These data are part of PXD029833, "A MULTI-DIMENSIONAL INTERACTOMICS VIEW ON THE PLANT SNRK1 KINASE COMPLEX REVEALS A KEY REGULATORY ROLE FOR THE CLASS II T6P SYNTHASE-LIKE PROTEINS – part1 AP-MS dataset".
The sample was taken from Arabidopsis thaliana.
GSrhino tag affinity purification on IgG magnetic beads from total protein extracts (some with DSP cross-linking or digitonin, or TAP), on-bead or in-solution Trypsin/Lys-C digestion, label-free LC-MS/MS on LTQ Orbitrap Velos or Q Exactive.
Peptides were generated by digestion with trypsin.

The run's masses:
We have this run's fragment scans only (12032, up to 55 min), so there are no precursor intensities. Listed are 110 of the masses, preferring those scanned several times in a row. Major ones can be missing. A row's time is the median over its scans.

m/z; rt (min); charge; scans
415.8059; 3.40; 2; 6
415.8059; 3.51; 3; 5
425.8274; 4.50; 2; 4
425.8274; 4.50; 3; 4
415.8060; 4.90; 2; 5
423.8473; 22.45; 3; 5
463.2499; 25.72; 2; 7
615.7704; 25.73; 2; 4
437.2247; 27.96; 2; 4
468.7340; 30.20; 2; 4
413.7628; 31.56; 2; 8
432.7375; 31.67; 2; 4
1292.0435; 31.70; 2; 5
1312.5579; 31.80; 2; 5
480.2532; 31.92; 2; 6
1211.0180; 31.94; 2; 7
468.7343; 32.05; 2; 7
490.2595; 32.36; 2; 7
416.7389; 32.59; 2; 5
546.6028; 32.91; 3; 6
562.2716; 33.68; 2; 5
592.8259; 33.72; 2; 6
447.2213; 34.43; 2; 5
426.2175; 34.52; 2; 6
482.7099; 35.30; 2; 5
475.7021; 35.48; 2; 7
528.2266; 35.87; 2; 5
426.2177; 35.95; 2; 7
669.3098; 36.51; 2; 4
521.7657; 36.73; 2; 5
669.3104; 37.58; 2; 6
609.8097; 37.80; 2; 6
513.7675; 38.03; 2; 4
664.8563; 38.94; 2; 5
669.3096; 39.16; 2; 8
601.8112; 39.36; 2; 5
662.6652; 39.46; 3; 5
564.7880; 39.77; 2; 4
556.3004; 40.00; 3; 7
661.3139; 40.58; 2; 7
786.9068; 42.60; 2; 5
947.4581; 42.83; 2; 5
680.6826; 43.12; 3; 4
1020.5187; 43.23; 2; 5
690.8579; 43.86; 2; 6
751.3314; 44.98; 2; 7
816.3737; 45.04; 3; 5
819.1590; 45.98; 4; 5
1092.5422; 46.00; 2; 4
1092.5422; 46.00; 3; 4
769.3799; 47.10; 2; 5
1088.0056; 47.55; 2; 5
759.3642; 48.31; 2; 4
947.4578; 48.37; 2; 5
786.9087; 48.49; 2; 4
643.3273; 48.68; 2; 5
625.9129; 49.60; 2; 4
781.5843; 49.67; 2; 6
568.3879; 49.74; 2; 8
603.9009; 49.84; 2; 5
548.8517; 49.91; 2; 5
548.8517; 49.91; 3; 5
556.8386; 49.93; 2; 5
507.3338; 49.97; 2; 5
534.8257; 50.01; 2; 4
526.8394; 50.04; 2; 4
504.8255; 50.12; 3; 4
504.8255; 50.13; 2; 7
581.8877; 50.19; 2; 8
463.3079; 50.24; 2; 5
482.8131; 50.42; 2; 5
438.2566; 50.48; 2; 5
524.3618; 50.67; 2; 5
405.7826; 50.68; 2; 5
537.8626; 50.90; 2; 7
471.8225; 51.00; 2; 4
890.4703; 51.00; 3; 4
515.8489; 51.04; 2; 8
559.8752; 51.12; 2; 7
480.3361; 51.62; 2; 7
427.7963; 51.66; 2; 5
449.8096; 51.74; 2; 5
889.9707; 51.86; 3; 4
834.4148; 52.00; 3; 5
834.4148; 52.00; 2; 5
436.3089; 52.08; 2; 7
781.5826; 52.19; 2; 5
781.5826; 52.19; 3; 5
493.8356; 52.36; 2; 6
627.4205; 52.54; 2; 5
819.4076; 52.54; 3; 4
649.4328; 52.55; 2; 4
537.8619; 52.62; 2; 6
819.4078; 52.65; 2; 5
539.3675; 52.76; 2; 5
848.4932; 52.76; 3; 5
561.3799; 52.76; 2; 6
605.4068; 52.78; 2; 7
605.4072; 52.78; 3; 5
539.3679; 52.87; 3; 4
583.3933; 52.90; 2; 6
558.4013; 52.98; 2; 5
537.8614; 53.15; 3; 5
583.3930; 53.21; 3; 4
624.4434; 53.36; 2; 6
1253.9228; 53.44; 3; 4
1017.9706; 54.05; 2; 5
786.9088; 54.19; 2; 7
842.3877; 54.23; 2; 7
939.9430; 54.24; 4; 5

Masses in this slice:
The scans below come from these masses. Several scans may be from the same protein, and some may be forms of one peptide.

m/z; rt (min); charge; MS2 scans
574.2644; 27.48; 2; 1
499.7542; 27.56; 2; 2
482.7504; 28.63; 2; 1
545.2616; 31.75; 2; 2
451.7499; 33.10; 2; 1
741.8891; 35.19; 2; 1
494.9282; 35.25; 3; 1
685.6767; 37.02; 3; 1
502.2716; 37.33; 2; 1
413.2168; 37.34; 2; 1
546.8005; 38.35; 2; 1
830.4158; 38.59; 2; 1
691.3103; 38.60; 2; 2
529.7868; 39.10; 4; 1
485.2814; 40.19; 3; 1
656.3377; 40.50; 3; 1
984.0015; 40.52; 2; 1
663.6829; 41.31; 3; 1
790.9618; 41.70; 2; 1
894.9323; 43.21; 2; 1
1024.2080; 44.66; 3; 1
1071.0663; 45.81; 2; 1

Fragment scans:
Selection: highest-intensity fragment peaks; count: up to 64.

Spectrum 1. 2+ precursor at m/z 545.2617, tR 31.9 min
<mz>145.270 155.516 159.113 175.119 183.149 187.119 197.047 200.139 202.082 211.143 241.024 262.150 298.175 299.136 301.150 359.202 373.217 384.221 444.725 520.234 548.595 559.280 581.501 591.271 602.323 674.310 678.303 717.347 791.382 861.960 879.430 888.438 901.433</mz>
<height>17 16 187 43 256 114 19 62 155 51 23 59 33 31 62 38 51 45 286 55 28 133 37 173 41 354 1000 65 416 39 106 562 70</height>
Peptide: SNPLSAEESR
Conf.: firm
What each peak is: 175.119 [y1], 183.149 [internal-PL-CO], 202.082 [b2], 211.143 [internal-PL], 262.150 [y2], 298.175 [internal-PLS], 299.136 [b3], 444.725 [y8++], 520.234 [y4], 591.271 [y5], 678.303 [y6], 791.382 [y7], 888.438 [y8]

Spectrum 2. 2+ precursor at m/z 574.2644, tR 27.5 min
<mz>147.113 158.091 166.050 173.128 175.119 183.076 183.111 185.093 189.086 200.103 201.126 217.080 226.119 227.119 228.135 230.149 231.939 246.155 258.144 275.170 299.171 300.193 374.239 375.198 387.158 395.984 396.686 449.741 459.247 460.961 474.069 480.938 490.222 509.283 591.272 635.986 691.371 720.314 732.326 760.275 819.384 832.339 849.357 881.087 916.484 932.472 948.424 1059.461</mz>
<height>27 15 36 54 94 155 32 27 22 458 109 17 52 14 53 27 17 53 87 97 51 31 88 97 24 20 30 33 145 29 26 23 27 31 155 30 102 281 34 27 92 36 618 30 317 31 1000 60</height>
Peptide: AQVEETDEAR
Conf.: firm
What each peak is: 158.091 [y1-NH3], 175.119 [y1], 183.076 [b2-NH3], 189.086 [internal-TD-CO], 200.103 [b2], 217.080 [internal-TD], 228.135 [internal-QV], 246.155 [y2], 299.171 [b3], 375.198 [y3], 490.222 [y4], 591.272 [y5], 720.314 [y6], 849.357 [y7], 948.424 [y8], 1059.461 [y9-NH3]

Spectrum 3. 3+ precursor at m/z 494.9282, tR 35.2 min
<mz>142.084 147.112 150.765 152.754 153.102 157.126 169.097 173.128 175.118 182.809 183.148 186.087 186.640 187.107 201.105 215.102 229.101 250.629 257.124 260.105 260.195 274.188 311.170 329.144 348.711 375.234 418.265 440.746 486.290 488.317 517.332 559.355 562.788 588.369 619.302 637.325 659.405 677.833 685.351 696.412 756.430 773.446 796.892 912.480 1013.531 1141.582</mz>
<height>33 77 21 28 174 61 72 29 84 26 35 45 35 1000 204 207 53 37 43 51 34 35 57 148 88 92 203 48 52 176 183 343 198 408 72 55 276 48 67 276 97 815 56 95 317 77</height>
Peptide: IPMQTSEHALTVR
Conf.: firm
What each peak is: 175.118 [y1], 183.148 [a2], 274.188 [y2], 348.711 [y6++], 375.234 [y3], 488.317 [y4], 559.355 [y5], 562.788 [y10-NH3++], 685.351 [y12++], 696.412 [y6], 912.480 [y8], 1013.531 [y9], 1141.582 [y10]
Likely interfering peptide: DVNAAVGTIK/2 at m/z 494.28, with 147.112 [y1], 215.102 [b2], 260.195 [y2], 329.144 [b3], 418.265 [y4], 517.332 [y5], 588.369 [y6], 659.405 [y7], 773.446 [y8]

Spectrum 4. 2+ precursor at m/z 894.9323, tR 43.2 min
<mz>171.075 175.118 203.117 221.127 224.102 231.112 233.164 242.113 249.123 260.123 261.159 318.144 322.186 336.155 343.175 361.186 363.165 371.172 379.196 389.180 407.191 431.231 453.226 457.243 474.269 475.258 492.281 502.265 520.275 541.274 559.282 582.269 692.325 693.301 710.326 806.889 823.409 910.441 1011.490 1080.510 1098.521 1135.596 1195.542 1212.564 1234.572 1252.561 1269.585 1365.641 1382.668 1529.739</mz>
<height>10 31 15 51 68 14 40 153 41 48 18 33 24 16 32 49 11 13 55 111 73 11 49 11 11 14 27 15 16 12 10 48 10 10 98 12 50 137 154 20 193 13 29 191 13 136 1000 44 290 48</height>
Peptide: ASTFIGNSTSIQEMFR
Conf.: firm
What each peak is: 175.118 [y1], 221.127 [internal-TF-CO], 231.112 [internal-TF-H2O], 233.164 [internal-FI-CO], 242.113 [b3-H2O], 249.123 [internal-TF], 260.123 [b3], 261.159 [internal-FI], 318.144 [internal-STF-H2O], 322.186 [y2], 336.155 [internal-STF], 379.196 [a4], 389.180 [b4-H2O], 407.191 [b4], 453.226 [y3], 492.281 [a5], 502.265 [b5-H2O], 520.275 [b5], 559.282 [b6-H2O], 582.269 [y4], 693.301 [y5-NH3], 710.326 [y5], 806.889 [y14-H2O++], 823.409 [y6], 910.441 [y7], 1011.490 [y8], 1080.510 [y9-H2O], 1098.521 [y9], 1195.542 [y10-NH3], 1212.564 [y10], 1252.561 [y11-NH3], 1269.585 [y11], 1365.641 [y12-NH3], 1382.668 [y12], 1529.739 [y13]

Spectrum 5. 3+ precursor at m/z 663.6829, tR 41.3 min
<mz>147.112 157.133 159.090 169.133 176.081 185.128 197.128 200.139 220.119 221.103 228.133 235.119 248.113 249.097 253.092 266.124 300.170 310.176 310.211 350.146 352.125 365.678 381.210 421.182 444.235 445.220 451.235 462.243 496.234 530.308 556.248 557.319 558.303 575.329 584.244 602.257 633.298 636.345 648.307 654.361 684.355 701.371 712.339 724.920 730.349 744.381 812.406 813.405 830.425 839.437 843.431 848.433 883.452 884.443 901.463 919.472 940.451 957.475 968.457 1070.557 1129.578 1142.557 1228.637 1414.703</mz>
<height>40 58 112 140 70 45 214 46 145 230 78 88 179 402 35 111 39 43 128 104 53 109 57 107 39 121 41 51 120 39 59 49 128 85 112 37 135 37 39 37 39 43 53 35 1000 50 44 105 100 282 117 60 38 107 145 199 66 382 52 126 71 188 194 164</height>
Peptide: QHPVIWSAINLPHDAYK
Conf.: firm
What each peak is: 147.112 [y1], 157.133 [internal-AI-CO], 159.090 [W immonium], 169.133 [internal-PV-CO], 185.128 [internal-AI], 197.128 [internal-PV], 200.139 [internal-IN-CO], 228.133 [internal-IN], 235.119 [internal-HP], 248.113 [b2-H2O], 249.097 [b2-NH3], 253.092 [internal-HD], 266.124 [b2], 300.170 [internal-IW], 310.176 [y2], 310.211 [internal-PVI], 350.146 [internal-PHD], 365.678 [y6++], 381.210 [y3], 421.182 [internal-PHDA], 444.235 [b4-H2O], 445.220 [b4-NH3], 451.235 [b8-H2O++], 462.243 [b4], 496.234 [y4], 557.319 [b5-H2O], 558.303 [b5-NH3], 575.329 [b5], 584.244 [internal-PHDAY], 633.298 [y5], 654.361 [internal-PVIWSA], 712.339 [y6-H2O], 730.349 [y6], 744.381 [b6-NH3], 830.425 [b7-H2O], 843.431 [y7], 848.433 [b7], 901.463 [b8-H2O], 919.472 [b8], 940.451 [y8-NH3], 957.475 [y8], 1070.557 [y9], 1129.578 [b10-NH3], 1228.637 [y11], 1414.703 [y12]

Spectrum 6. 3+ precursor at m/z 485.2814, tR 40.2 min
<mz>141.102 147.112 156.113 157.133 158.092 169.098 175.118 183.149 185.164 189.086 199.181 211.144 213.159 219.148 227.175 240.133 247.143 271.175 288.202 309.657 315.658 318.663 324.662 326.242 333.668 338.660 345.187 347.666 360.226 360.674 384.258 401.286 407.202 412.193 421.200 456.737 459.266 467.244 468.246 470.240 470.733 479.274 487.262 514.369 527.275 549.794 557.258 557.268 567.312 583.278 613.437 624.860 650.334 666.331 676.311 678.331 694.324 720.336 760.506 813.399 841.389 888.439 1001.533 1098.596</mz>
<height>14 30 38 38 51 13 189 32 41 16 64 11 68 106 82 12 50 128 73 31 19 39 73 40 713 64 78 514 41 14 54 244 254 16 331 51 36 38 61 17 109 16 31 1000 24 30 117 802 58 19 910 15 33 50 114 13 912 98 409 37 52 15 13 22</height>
Peptide: STRPDHFVIILR
Conf.: firm
What each peak is: 158.092 [y1-NH3], 175.118 [y1], 185.164 [internal-VI-CO], 189.086 [b2], 199.181 [internal-II-CO], 213.159 [internal-VI], 219.148 [internal-FV-CO], 227.175 [internal-II], 247.143 [internal-FV], 271.175 [y2-NH3], 288.202 [y2], 326.242 [internal-VII], 338.660 [b6-H2O++], 345.187 [b3], 347.666 [b6++], 360.226 [internal-FVI], 384.258 [y3-NH3], 401.286 [y3], 412.193 [b7-H2O++], 421.200 [b7++], 470.733 [b8++], 479.274 [precursor-H2O+++], 514.369 [y4], 527.275 [b9++], 557.268 [b5], 613.437 [y5], 624.860 [y10-NH3++], 666.331 [a6], 676.311 [b6-H2O], 694.324 [b6], 760.506 [y6], 813.399 [a7], 841.389 [b7]

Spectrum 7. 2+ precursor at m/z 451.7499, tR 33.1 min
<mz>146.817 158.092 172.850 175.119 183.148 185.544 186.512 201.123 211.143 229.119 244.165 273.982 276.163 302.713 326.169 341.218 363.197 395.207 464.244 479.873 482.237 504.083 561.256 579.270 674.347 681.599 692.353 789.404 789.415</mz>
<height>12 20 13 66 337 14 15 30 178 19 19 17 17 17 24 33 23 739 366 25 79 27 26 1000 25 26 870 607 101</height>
Peptide: IPLDTSTR
Conf.: firm
What each peak is: 158.092 [y1-NH3], 175.119 [y1], 183.148 [a2], 201.123 [internal-LD-CO], 211.143 [b2], 229.119 [internal-LD], 276.163 [y2], 326.169 [internal-PLD], 363.197 [y3], 395.207 [y7++], 464.244 [y4], 561.256 [y5-H2O], 579.270 [y5], 674.347 [y6-H2O], 692.353 [y6]

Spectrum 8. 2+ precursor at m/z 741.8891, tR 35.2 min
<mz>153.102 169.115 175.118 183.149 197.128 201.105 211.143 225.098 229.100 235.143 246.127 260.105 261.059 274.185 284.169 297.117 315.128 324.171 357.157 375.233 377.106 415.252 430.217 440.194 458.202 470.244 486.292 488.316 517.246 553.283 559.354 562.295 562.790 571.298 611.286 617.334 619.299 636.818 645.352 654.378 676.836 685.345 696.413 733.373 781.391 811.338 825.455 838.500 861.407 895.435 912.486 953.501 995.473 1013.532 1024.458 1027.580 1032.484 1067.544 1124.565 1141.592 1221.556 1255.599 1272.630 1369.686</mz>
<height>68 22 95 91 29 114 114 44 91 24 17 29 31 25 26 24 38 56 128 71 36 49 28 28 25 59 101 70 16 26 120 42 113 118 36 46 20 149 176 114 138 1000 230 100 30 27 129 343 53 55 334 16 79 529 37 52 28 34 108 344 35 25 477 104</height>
Same neutral mass as scan 3, at another charge and at about the same time. The peaks in common include scan 3's y3, y4, y5, y6, y8, y9, y10 and y12++.
Peptide: IPMQTSEHALTVR
Conf.: firm
What each peak is: 175.118 [y1], 183.149 [a2], 201.105 [internal-PM-CO], 211.143 [b2], 229.100 [internal-PM], 260.105 [internal-MQ], 274.185 [y2], 324.171 [b3-H2O], 357.157 [internal-PMQ], 375.233 [y3], 458.202 [internal-PMQT], 470.244 [b4], 488.316 [y4], 553.283 [b5-H2O], 559.354 [y5], 562.295 [y10-H2O++], 562.790 [y10-NH3++], 636.818 [y11++], 676.836 [y12-NH3++], 685.345 [y12++], 696.413 [y6], 733.373 [precursor-NH3++], 825.455 [y7], 912.486 [y8], 1013.532 [y9], 1124.565 [y10-NH3], 1141.592 [y10], 1255.599 [y11-NH3], 1272.630 [y11], 1369.686 [y12]

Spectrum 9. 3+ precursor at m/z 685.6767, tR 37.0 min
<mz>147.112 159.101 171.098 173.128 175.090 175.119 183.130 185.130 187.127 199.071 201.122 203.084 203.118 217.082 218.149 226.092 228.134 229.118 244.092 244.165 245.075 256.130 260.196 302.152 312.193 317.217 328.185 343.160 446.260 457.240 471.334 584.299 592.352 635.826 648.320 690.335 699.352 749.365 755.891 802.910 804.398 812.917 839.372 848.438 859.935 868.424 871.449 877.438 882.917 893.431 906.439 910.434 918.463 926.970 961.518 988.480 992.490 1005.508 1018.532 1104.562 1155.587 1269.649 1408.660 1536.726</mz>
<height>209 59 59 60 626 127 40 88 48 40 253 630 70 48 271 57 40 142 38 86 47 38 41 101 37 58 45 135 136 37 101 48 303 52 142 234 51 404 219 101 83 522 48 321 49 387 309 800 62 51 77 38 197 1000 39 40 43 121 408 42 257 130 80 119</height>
Peptide: AMVENLQNHGIVTSDEVAK
Conf.: firm
What each peak is: 147.112 [y1], 175.090 [a2], 201.122 [y2-NH3], 203.084 [b2], 217.082 [internal-DE-CO], 218.149 [y2], 228.134 [internal-NL], 229.118 [internal-VE], 244.092 [internal-EN], 245.075 [internal-DE], 302.152 [b3], 317.217 [y3], 343.160 [internal-VEN], 446.260 [y4], 648.320 [y6], 699.352 [y13++], 749.365 [y7], 755.891 [y14++], 804.398 [y15-NH3++], 812.917 [y15++], 848.438 [y8], 868.424 [y16-H2O++], 877.438 [y16++], 910.434 [b17-H2O++], 918.463 [y17-NH3++], 926.970 [y17++], 961.518 [y9], 992.490 [y18++], 1018.532 [y10], 1155.587 [y11], 1269.649 [y12]

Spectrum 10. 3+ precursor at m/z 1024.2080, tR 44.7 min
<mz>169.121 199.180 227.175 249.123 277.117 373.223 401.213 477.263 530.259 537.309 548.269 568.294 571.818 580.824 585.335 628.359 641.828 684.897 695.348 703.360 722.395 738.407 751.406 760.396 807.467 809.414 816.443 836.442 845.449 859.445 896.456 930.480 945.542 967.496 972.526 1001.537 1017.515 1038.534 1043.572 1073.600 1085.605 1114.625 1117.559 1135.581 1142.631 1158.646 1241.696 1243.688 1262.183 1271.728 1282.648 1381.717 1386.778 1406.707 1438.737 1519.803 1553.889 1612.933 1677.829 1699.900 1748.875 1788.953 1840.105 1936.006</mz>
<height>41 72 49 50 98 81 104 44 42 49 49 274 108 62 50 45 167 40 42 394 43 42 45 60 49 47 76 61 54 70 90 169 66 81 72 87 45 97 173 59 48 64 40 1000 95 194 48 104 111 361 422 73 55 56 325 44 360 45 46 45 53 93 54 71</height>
Peptide: FELGTPFKPFNQLLGVFPAASSHALPER
Conf.: firm
What each peak is: 199.180 [internal-LL-CO], 227.175 [internal-LL], 249.123 [a2], 277.117 [b2], 373.223 [internal-PFK], 401.213 [y3], 530.259 [b5-H2O], 548.269 [b5], 568.294 [y11++], 585.335 [y5], 641.828 [y12++], 695.348 [b12-NH3++], 722.395 [y6], 760.396 [b13++], 809.414 [y7], 836.442 [b15-H2O++], 845.449 [b15++], 896.456 [y8], 967.496 [y9], 1038.534 [y10], 1117.559 [y11-H2O], 1135.581 [y11], 1262.183 [y23++], 1282.648 [y12], 1381.717 [y13], 1406.707 [b12], 1438.737 [y14], 1519.803 [b13], 1788.953 [b16]

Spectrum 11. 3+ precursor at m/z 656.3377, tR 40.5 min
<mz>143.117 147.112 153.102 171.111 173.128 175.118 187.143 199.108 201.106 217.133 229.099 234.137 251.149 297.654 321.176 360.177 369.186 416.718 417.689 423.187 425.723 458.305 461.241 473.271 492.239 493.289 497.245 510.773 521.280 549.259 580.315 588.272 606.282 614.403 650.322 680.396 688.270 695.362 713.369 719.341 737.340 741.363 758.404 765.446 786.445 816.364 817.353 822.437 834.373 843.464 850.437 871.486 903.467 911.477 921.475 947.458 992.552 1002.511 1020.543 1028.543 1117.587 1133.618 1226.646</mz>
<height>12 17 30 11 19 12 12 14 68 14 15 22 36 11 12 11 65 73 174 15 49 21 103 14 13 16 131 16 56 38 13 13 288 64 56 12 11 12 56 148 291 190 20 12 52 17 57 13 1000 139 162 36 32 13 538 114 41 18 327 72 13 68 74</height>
Peptide: LHGNVESIAVLPMGGGNSSK
Conf.: firm
What each peak is: 143.117 [internal-AV-CO], 147.112 [y1], 171.111 [internal-AV], 201.106 [internal-PM-CO], 229.099 [internal-PM], 251.149 [b2], 321.176 [y3], 360.177 [b7-H2O++], 416.718 [b8-H2O++], 417.689 [y9++], 425.723 [b8++], 461.241 [b9++], 492.239 [y5], 493.289 [a5], 510.773 [b10++], 521.280 [b5], 549.259 [y6], 588.272 [y7-H2O], 606.282 [y7], 650.322 [b6], 719.341 [b7-H2O], 816.364 [y9-H2O], 817.353 [y9-NH3], 822.437 [a8], 834.373 [y9], 850.437 [b8], 903.467 [b9-H2O], 921.475 [b9], 947.458 [y10], 992.552 [a10], 1020.543 [b10], 1133.618 [b11]

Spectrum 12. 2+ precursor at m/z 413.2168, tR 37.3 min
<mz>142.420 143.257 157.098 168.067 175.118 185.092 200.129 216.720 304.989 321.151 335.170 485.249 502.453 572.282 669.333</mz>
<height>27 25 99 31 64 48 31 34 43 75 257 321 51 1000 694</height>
Peptide: GVPSFYR
Conf.: firm
What each peak is: 157.098 [b2], 175.118 [y1], 185.092 [internal-PS], 321.151 [y2-NH3], 335.170 [y5++], 485.249 [y3], 572.282 [y4], 669.333 [y5]

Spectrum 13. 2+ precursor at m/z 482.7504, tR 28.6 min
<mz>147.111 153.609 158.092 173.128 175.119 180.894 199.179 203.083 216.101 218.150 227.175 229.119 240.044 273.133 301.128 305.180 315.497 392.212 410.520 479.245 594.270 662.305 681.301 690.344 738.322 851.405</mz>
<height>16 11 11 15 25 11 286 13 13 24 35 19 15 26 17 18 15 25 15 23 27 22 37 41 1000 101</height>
Peptide: LIGSDSSSAK
Conf.: firm
What each peak is: 147.111 [y1], 199.179 [a2], 218.150 [y2], 227.175 [b2], 305.180 [y3], 392.212 [y4], 479.245 [y5], 594.270 [y6], 681.301 [y7], 738.322 [y8], 851.405 [y9]

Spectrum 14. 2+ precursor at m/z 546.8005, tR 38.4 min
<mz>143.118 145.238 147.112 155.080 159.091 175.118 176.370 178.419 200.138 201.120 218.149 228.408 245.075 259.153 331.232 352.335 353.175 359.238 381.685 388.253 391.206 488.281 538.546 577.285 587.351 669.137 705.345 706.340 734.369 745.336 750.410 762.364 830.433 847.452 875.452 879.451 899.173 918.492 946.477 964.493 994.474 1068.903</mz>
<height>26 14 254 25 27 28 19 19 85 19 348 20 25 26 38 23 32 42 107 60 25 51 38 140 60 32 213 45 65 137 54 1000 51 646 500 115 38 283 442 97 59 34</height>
Peptide: RFSWQGIAK
Conf.: firm
What each peak is: 147.112 [y1], 159.091 [W immonium], 200.138 [y2-H2O], 201.120 [y2-NH3], 218.149 [y2], 331.232 [y3], 353.175 [b5++], 381.685 [b6++], 388.253 [y4], 391.206 [b3], 577.285 [b4], 705.345 [b5], 734.369 [a6], 745.336 [b6-NH3], 762.364 [b6], 847.452 [a7], 875.452 [b7], 918.492 [a8], 946.477 [b8]

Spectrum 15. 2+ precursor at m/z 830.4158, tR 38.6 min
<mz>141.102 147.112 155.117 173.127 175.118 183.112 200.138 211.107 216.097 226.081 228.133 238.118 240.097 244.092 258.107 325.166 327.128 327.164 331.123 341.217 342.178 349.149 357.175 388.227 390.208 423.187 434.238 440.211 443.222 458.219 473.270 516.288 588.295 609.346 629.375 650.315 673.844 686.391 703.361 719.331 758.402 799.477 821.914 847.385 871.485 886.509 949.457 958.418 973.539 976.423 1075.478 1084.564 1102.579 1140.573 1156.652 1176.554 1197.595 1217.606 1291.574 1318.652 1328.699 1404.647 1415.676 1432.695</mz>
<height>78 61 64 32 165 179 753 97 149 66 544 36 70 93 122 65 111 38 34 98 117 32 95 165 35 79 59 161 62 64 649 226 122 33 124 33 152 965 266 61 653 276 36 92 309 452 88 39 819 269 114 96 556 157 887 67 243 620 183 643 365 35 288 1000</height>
Peptide: NINTDESSIGLQNVR
Conf.: firm
What each peak is: 175.118 [y1], 200.138 [a2], 211.107 [b2-NH3], 216.097 [internal-NT], 228.133 [b2], 331.123 [internal-NTD], 342.178 [b3], 388.227 [y3], 443.222 [b4], 516.288 [y4], 629.375 [y5], 686.391 [y6], 799.477 [y7], 886.509 [y8], 973.539 [y9], 1084.564 [y10-H2O], 1102.579 [y10], 1217.606 [y11], 1318.652 [y12], 1415.676 [y13-NH3], 1432.695 [y13]

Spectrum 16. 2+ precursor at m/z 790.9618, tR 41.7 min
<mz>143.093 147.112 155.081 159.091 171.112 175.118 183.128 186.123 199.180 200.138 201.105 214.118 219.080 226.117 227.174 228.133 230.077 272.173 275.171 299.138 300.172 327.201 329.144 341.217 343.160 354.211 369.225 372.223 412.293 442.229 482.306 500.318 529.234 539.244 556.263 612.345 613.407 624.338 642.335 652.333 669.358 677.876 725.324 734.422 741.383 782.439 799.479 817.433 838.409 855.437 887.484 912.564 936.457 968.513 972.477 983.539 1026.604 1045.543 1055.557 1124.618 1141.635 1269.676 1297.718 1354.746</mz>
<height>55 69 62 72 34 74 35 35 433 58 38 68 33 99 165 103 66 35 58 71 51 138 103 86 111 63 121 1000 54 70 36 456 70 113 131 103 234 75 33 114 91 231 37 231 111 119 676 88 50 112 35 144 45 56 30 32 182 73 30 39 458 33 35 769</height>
Peptide: ILGGVDNIWIKPGAK
Conf.: firm
What each peak is: 147.112 [y1], 155.081 [internal-PG], 159.091 [W immonium], 171.112 [internal-LG], 199.180 [a2], 200.138 [y2-H2O], 214.118 [internal-GGV], 226.117 [internal-PGA], 227.174 [b2], 228.133 [internal-NI], 230.077 [internal-DN], 272.173 [internal-IW-CO], 275.171 [y3], 300.172 [internal-IW], 327.201 [internal-LGGV], 329.144 [internal-VDN], 341.217 [b4], 343.160 [internal-DNI], 354.211 [y4-H2O], 372.223 [y4], 442.229 [internal-VDNI], 500.318 [y5], 612.345 [y11-NH3++], 613.407 [y6], 652.333 [b7-NH3], 669.358 [b7], 677.876 [y13++], 734.422 [y14++], 782.439 [b8], 799.479 [y7], 912.564 [y8], 968.513 [b9], 1026.604 [y9], 1124.618 [y10-NH3], 1141.635 [y10], 1297.718 [y12], 1354.746 [y13]

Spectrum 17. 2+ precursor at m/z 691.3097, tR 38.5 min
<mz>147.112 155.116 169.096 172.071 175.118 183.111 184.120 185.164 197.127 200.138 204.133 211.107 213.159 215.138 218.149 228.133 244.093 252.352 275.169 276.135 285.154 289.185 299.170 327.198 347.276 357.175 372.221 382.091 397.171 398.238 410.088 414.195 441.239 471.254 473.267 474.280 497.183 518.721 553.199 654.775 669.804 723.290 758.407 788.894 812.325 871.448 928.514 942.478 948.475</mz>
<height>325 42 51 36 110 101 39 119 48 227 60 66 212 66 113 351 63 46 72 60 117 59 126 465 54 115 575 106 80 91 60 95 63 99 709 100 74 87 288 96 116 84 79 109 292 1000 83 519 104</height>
Peptide: unidentified

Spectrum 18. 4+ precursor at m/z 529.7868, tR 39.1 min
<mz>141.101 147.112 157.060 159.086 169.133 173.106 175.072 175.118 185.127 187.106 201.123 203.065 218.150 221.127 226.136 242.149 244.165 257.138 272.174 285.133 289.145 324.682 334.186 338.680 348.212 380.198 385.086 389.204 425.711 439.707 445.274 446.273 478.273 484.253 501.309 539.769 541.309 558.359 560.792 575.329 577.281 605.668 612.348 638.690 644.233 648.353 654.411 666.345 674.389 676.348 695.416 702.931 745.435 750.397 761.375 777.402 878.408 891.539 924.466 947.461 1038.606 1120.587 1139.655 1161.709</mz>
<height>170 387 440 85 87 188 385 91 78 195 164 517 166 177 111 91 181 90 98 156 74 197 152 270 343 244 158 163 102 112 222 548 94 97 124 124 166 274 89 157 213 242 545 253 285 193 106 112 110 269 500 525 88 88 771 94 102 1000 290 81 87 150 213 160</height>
Peptide: SDVGERPHVTFPVHIQVAK
Conf.: firm
What each peak is: 147.112 [y1], 175.072 [a2], 201.123 [y2-NH3], 203.065 [b2], 218.150 [y2], 242.149 [internal-IQ], 334.186 [internal-PHV], 348.212 [y6++], 439.707 [b8++], 445.274 [y4], 446.273 [y8++], 478.273 [internal-VHIQ], 539.769 [b10++], 558.359 [y5], 575.329 [internal-PVHIQ], 605.668 [y16+++], 638.690 [y17+++], 695.416 [y6], 878.408 [b8], 891.539 [y8], 1038.606 [y9], 1139.655 [y10]

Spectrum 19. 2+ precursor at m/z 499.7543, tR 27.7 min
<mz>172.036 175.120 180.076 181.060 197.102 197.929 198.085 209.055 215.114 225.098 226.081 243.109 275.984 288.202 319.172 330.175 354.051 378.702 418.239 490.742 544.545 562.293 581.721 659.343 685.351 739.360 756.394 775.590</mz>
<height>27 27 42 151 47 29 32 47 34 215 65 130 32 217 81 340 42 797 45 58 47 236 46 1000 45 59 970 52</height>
Peptide: QNPPGSVSGR
Conf.: firm
What each peak is: 175.120 [y1], 215.114 [a2], 225.098 [b2-H2O], 226.081 [b2-NH3], 243.109 [b2], 319.172 [y3], 330.175 [y7++], 378.702 [y8++], 418.239 [y4], 490.742 [precursor-H2O++], 562.293 [y6], 659.343 [y7], 756.394 [y8]

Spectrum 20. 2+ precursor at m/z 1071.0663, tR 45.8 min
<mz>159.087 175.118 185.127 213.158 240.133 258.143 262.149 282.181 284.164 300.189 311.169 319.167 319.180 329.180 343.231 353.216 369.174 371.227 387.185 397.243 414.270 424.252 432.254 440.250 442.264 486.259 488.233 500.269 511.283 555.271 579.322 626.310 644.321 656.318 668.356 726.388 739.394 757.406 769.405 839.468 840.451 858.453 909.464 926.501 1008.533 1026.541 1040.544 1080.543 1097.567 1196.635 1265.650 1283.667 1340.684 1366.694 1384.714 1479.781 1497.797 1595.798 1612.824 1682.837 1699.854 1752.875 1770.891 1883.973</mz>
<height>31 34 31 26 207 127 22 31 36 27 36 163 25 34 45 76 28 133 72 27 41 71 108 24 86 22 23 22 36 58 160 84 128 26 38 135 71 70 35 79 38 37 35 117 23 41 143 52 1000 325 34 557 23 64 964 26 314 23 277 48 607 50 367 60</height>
Peptide: ASVLASDITSVGNSLFFLGSR
Conf.: firm
What each peak is: 175.118 [y1], 185.127 [internal-LA], 213.158 [internal-VL], 240.133 [b3-H2O], 258.143 [b3], 262.149 [y2], 282.181 [internal-SVL-H2O], 300.189 [internal-SVL], 319.167 [y3], 343.231 [a4], 353.216 [b4-H2O], 371.227 [b4], 387.185 [internal-LASD], 414.270 [a5], 424.252 [b5-H2O], 432.254 [y4], 442.264 [b5], 511.283 [b6-H2O], 579.322 [y5], 626.310 [b7-H2O], 644.321 [b7], 726.388 [y6], 739.394 [b8-H2O], 757.406 [b8], 839.468 [y7], 858.453 [b9], 926.501 [y8], 1026.541 [b11-H2O], 1040.544 [y9], 1080.543 [y10-NH3], 1097.567 [y10], 1196.635 [y11], 1265.650 [y12-H2O], 1283.667 [y12], 1366.694 [y13-H2O], 1384.714 [y13], 1479.781 [y14-H2O], 1497.797 [y14], 1595.798 [y15-NH3], 1612.824 [y15], 1682.837 [y16-NH3], 1699.854 [y16], 1752.875 [y17-H2O], 1770.891 [y17], 1883.973 [y18]

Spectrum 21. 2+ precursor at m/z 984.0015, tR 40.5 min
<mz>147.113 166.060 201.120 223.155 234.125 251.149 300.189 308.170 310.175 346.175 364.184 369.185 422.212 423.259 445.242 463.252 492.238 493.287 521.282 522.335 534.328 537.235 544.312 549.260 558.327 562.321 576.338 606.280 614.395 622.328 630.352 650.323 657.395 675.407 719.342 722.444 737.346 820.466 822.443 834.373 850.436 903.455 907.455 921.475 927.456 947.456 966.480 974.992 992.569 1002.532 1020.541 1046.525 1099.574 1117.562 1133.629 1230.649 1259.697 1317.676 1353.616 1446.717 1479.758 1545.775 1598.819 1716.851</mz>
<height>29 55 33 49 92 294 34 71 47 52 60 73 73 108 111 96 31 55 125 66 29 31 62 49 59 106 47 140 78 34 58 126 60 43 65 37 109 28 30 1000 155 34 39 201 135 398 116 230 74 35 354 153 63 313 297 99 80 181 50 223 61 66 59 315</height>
Same neutral mass as scan 11, in a different charge state and at about the same time. The peaks in common include that scan's b10, b11, y1, y5, y6, y7, y9 and y10.
Peptide: LHGNVESIAVLPMGGGNSSK
Conf.: firm
What each peak is: 147.113 [y1], 201.120 [internal-SI], 223.155 [a2], 251.149 [b2], 308.170 [b3], 422.212 [b4], 492.238 [y5], 493.287 [a5], 521.282 [b5], 549.260 [y6], 606.280 [y7], 622.328 [a6], 650.323 [b6], 719.342 [b7-H2O], 737.346 [b7], 822.443 [a8], 834.373 [y9], 850.436 [b8], 921.475 [b9], 927.456 [y19++], 947.456 [y10], 974.992 [precursor-H2O++], 1002.532 [b10-H2O], 1020.541 [b10], 1046.525 [y11], 1117.562 [y12], 1133.629 [b11], 1230.649 [y13], 1317.676 [y14], 1446.717 [y15], 1545.775 [y16], 1716.851 [y18]

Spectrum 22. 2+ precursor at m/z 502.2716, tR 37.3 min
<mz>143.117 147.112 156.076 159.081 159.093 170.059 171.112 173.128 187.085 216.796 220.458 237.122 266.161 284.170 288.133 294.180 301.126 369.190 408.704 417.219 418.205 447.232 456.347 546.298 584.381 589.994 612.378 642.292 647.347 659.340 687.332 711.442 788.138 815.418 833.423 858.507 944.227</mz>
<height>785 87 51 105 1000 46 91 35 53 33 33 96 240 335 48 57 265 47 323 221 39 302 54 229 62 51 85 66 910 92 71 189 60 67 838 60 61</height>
Peptide: GIWTVYHK
Conf.: firm
What each peak is: 143.117 [a2], 147.112 [y1], 159.093 [W immonium], 171.112 [b2], 266.161 [y2-H2O], 284.170 [y2], 288.133 [internal-WT], 301.126 [internal-YH], 408.704 [y6-NH3++], 417.219 [y6++], 447.232 [y3], 546.298 [y4], 647.347 [y5], 815.418 [y6-H2O], 833.423 [y6]

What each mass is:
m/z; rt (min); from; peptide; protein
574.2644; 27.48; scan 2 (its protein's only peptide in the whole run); AQVEETDEAR; AGD9 (rests on one peptide)
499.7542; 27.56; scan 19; QNPPGSVSGR; XRN3
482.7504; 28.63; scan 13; LIGSDSSSAK; Calcium-binding site protein (O22947)
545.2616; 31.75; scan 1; SNPLSAEESR; MQB2.8
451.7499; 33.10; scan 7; IPLDTSTR; CPSF160
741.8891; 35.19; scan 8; IPMQTSEHALTVR; CPSF160
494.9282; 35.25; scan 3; IPMQTSEHALTVR; CPSF160
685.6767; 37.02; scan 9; AMVENLQNHGIVTSDEVAK; PIMT1
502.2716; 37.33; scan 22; GIWTVYHK; CPSF160
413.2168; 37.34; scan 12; GVPSFYR; XRN3 (or a close relative)
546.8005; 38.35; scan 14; RFSWQGIAK; XRN3
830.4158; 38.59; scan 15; NINTDESSIGLQNVR; DCP5
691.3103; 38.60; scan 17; unlabelled; -
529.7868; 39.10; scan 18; SDVGERPHVTFPVHIQVAK; GIP1
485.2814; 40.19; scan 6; STRPDHFVIILR; MQB2.8
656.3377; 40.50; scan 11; LHGNVESIAVLPMGGGNSSK; CPSF160
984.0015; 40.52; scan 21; LHGNVESIAVLPMGGGNSSK; CPSF160
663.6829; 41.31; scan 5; QHPVIWSAINLPHDAYK; CPSF160
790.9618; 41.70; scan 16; ILGGVDNIWIKPGAK; FIB2 (or a close relative)
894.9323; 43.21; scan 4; ASTFIGNSTSIQEMFR; TUBB4 (or a close relative)
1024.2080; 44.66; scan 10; FELGTPFKPFNQLLGVFPAASSHALPER; XRN3
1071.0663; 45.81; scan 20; ASVLASDITSVGNSLFFLGSR; CPSF160

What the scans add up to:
- Scans 1 and 6: 2 peptides of P-loop containing nucleoside triphosphate hydrolases superfamily protein (MQB2.8, F4K7T1). These scans cover residues 271-282 and 610-619 of its 661 residues.
- Scans 3, 5, 7, 8, 11, 20, 21 and 22: 6 peptides of Cleavage and polyadenylation specificity factor subunit 1 (CPSF160, Q9FGR0). These scans cover residues 112-131, 297-313, 411-431, 577-584, 915-922 and 1103-1115 of its 1442 residues.
- Scans 10, 12, 14 and 19: 4 peptides of 5'-3' exoribonuclease 3 (XRN3, Q9FQ03). These scans cover residues 2-8, 609-636, 664-672 and 848-857 of its 1020 residues. 1 of the peptides could also come from a close relative.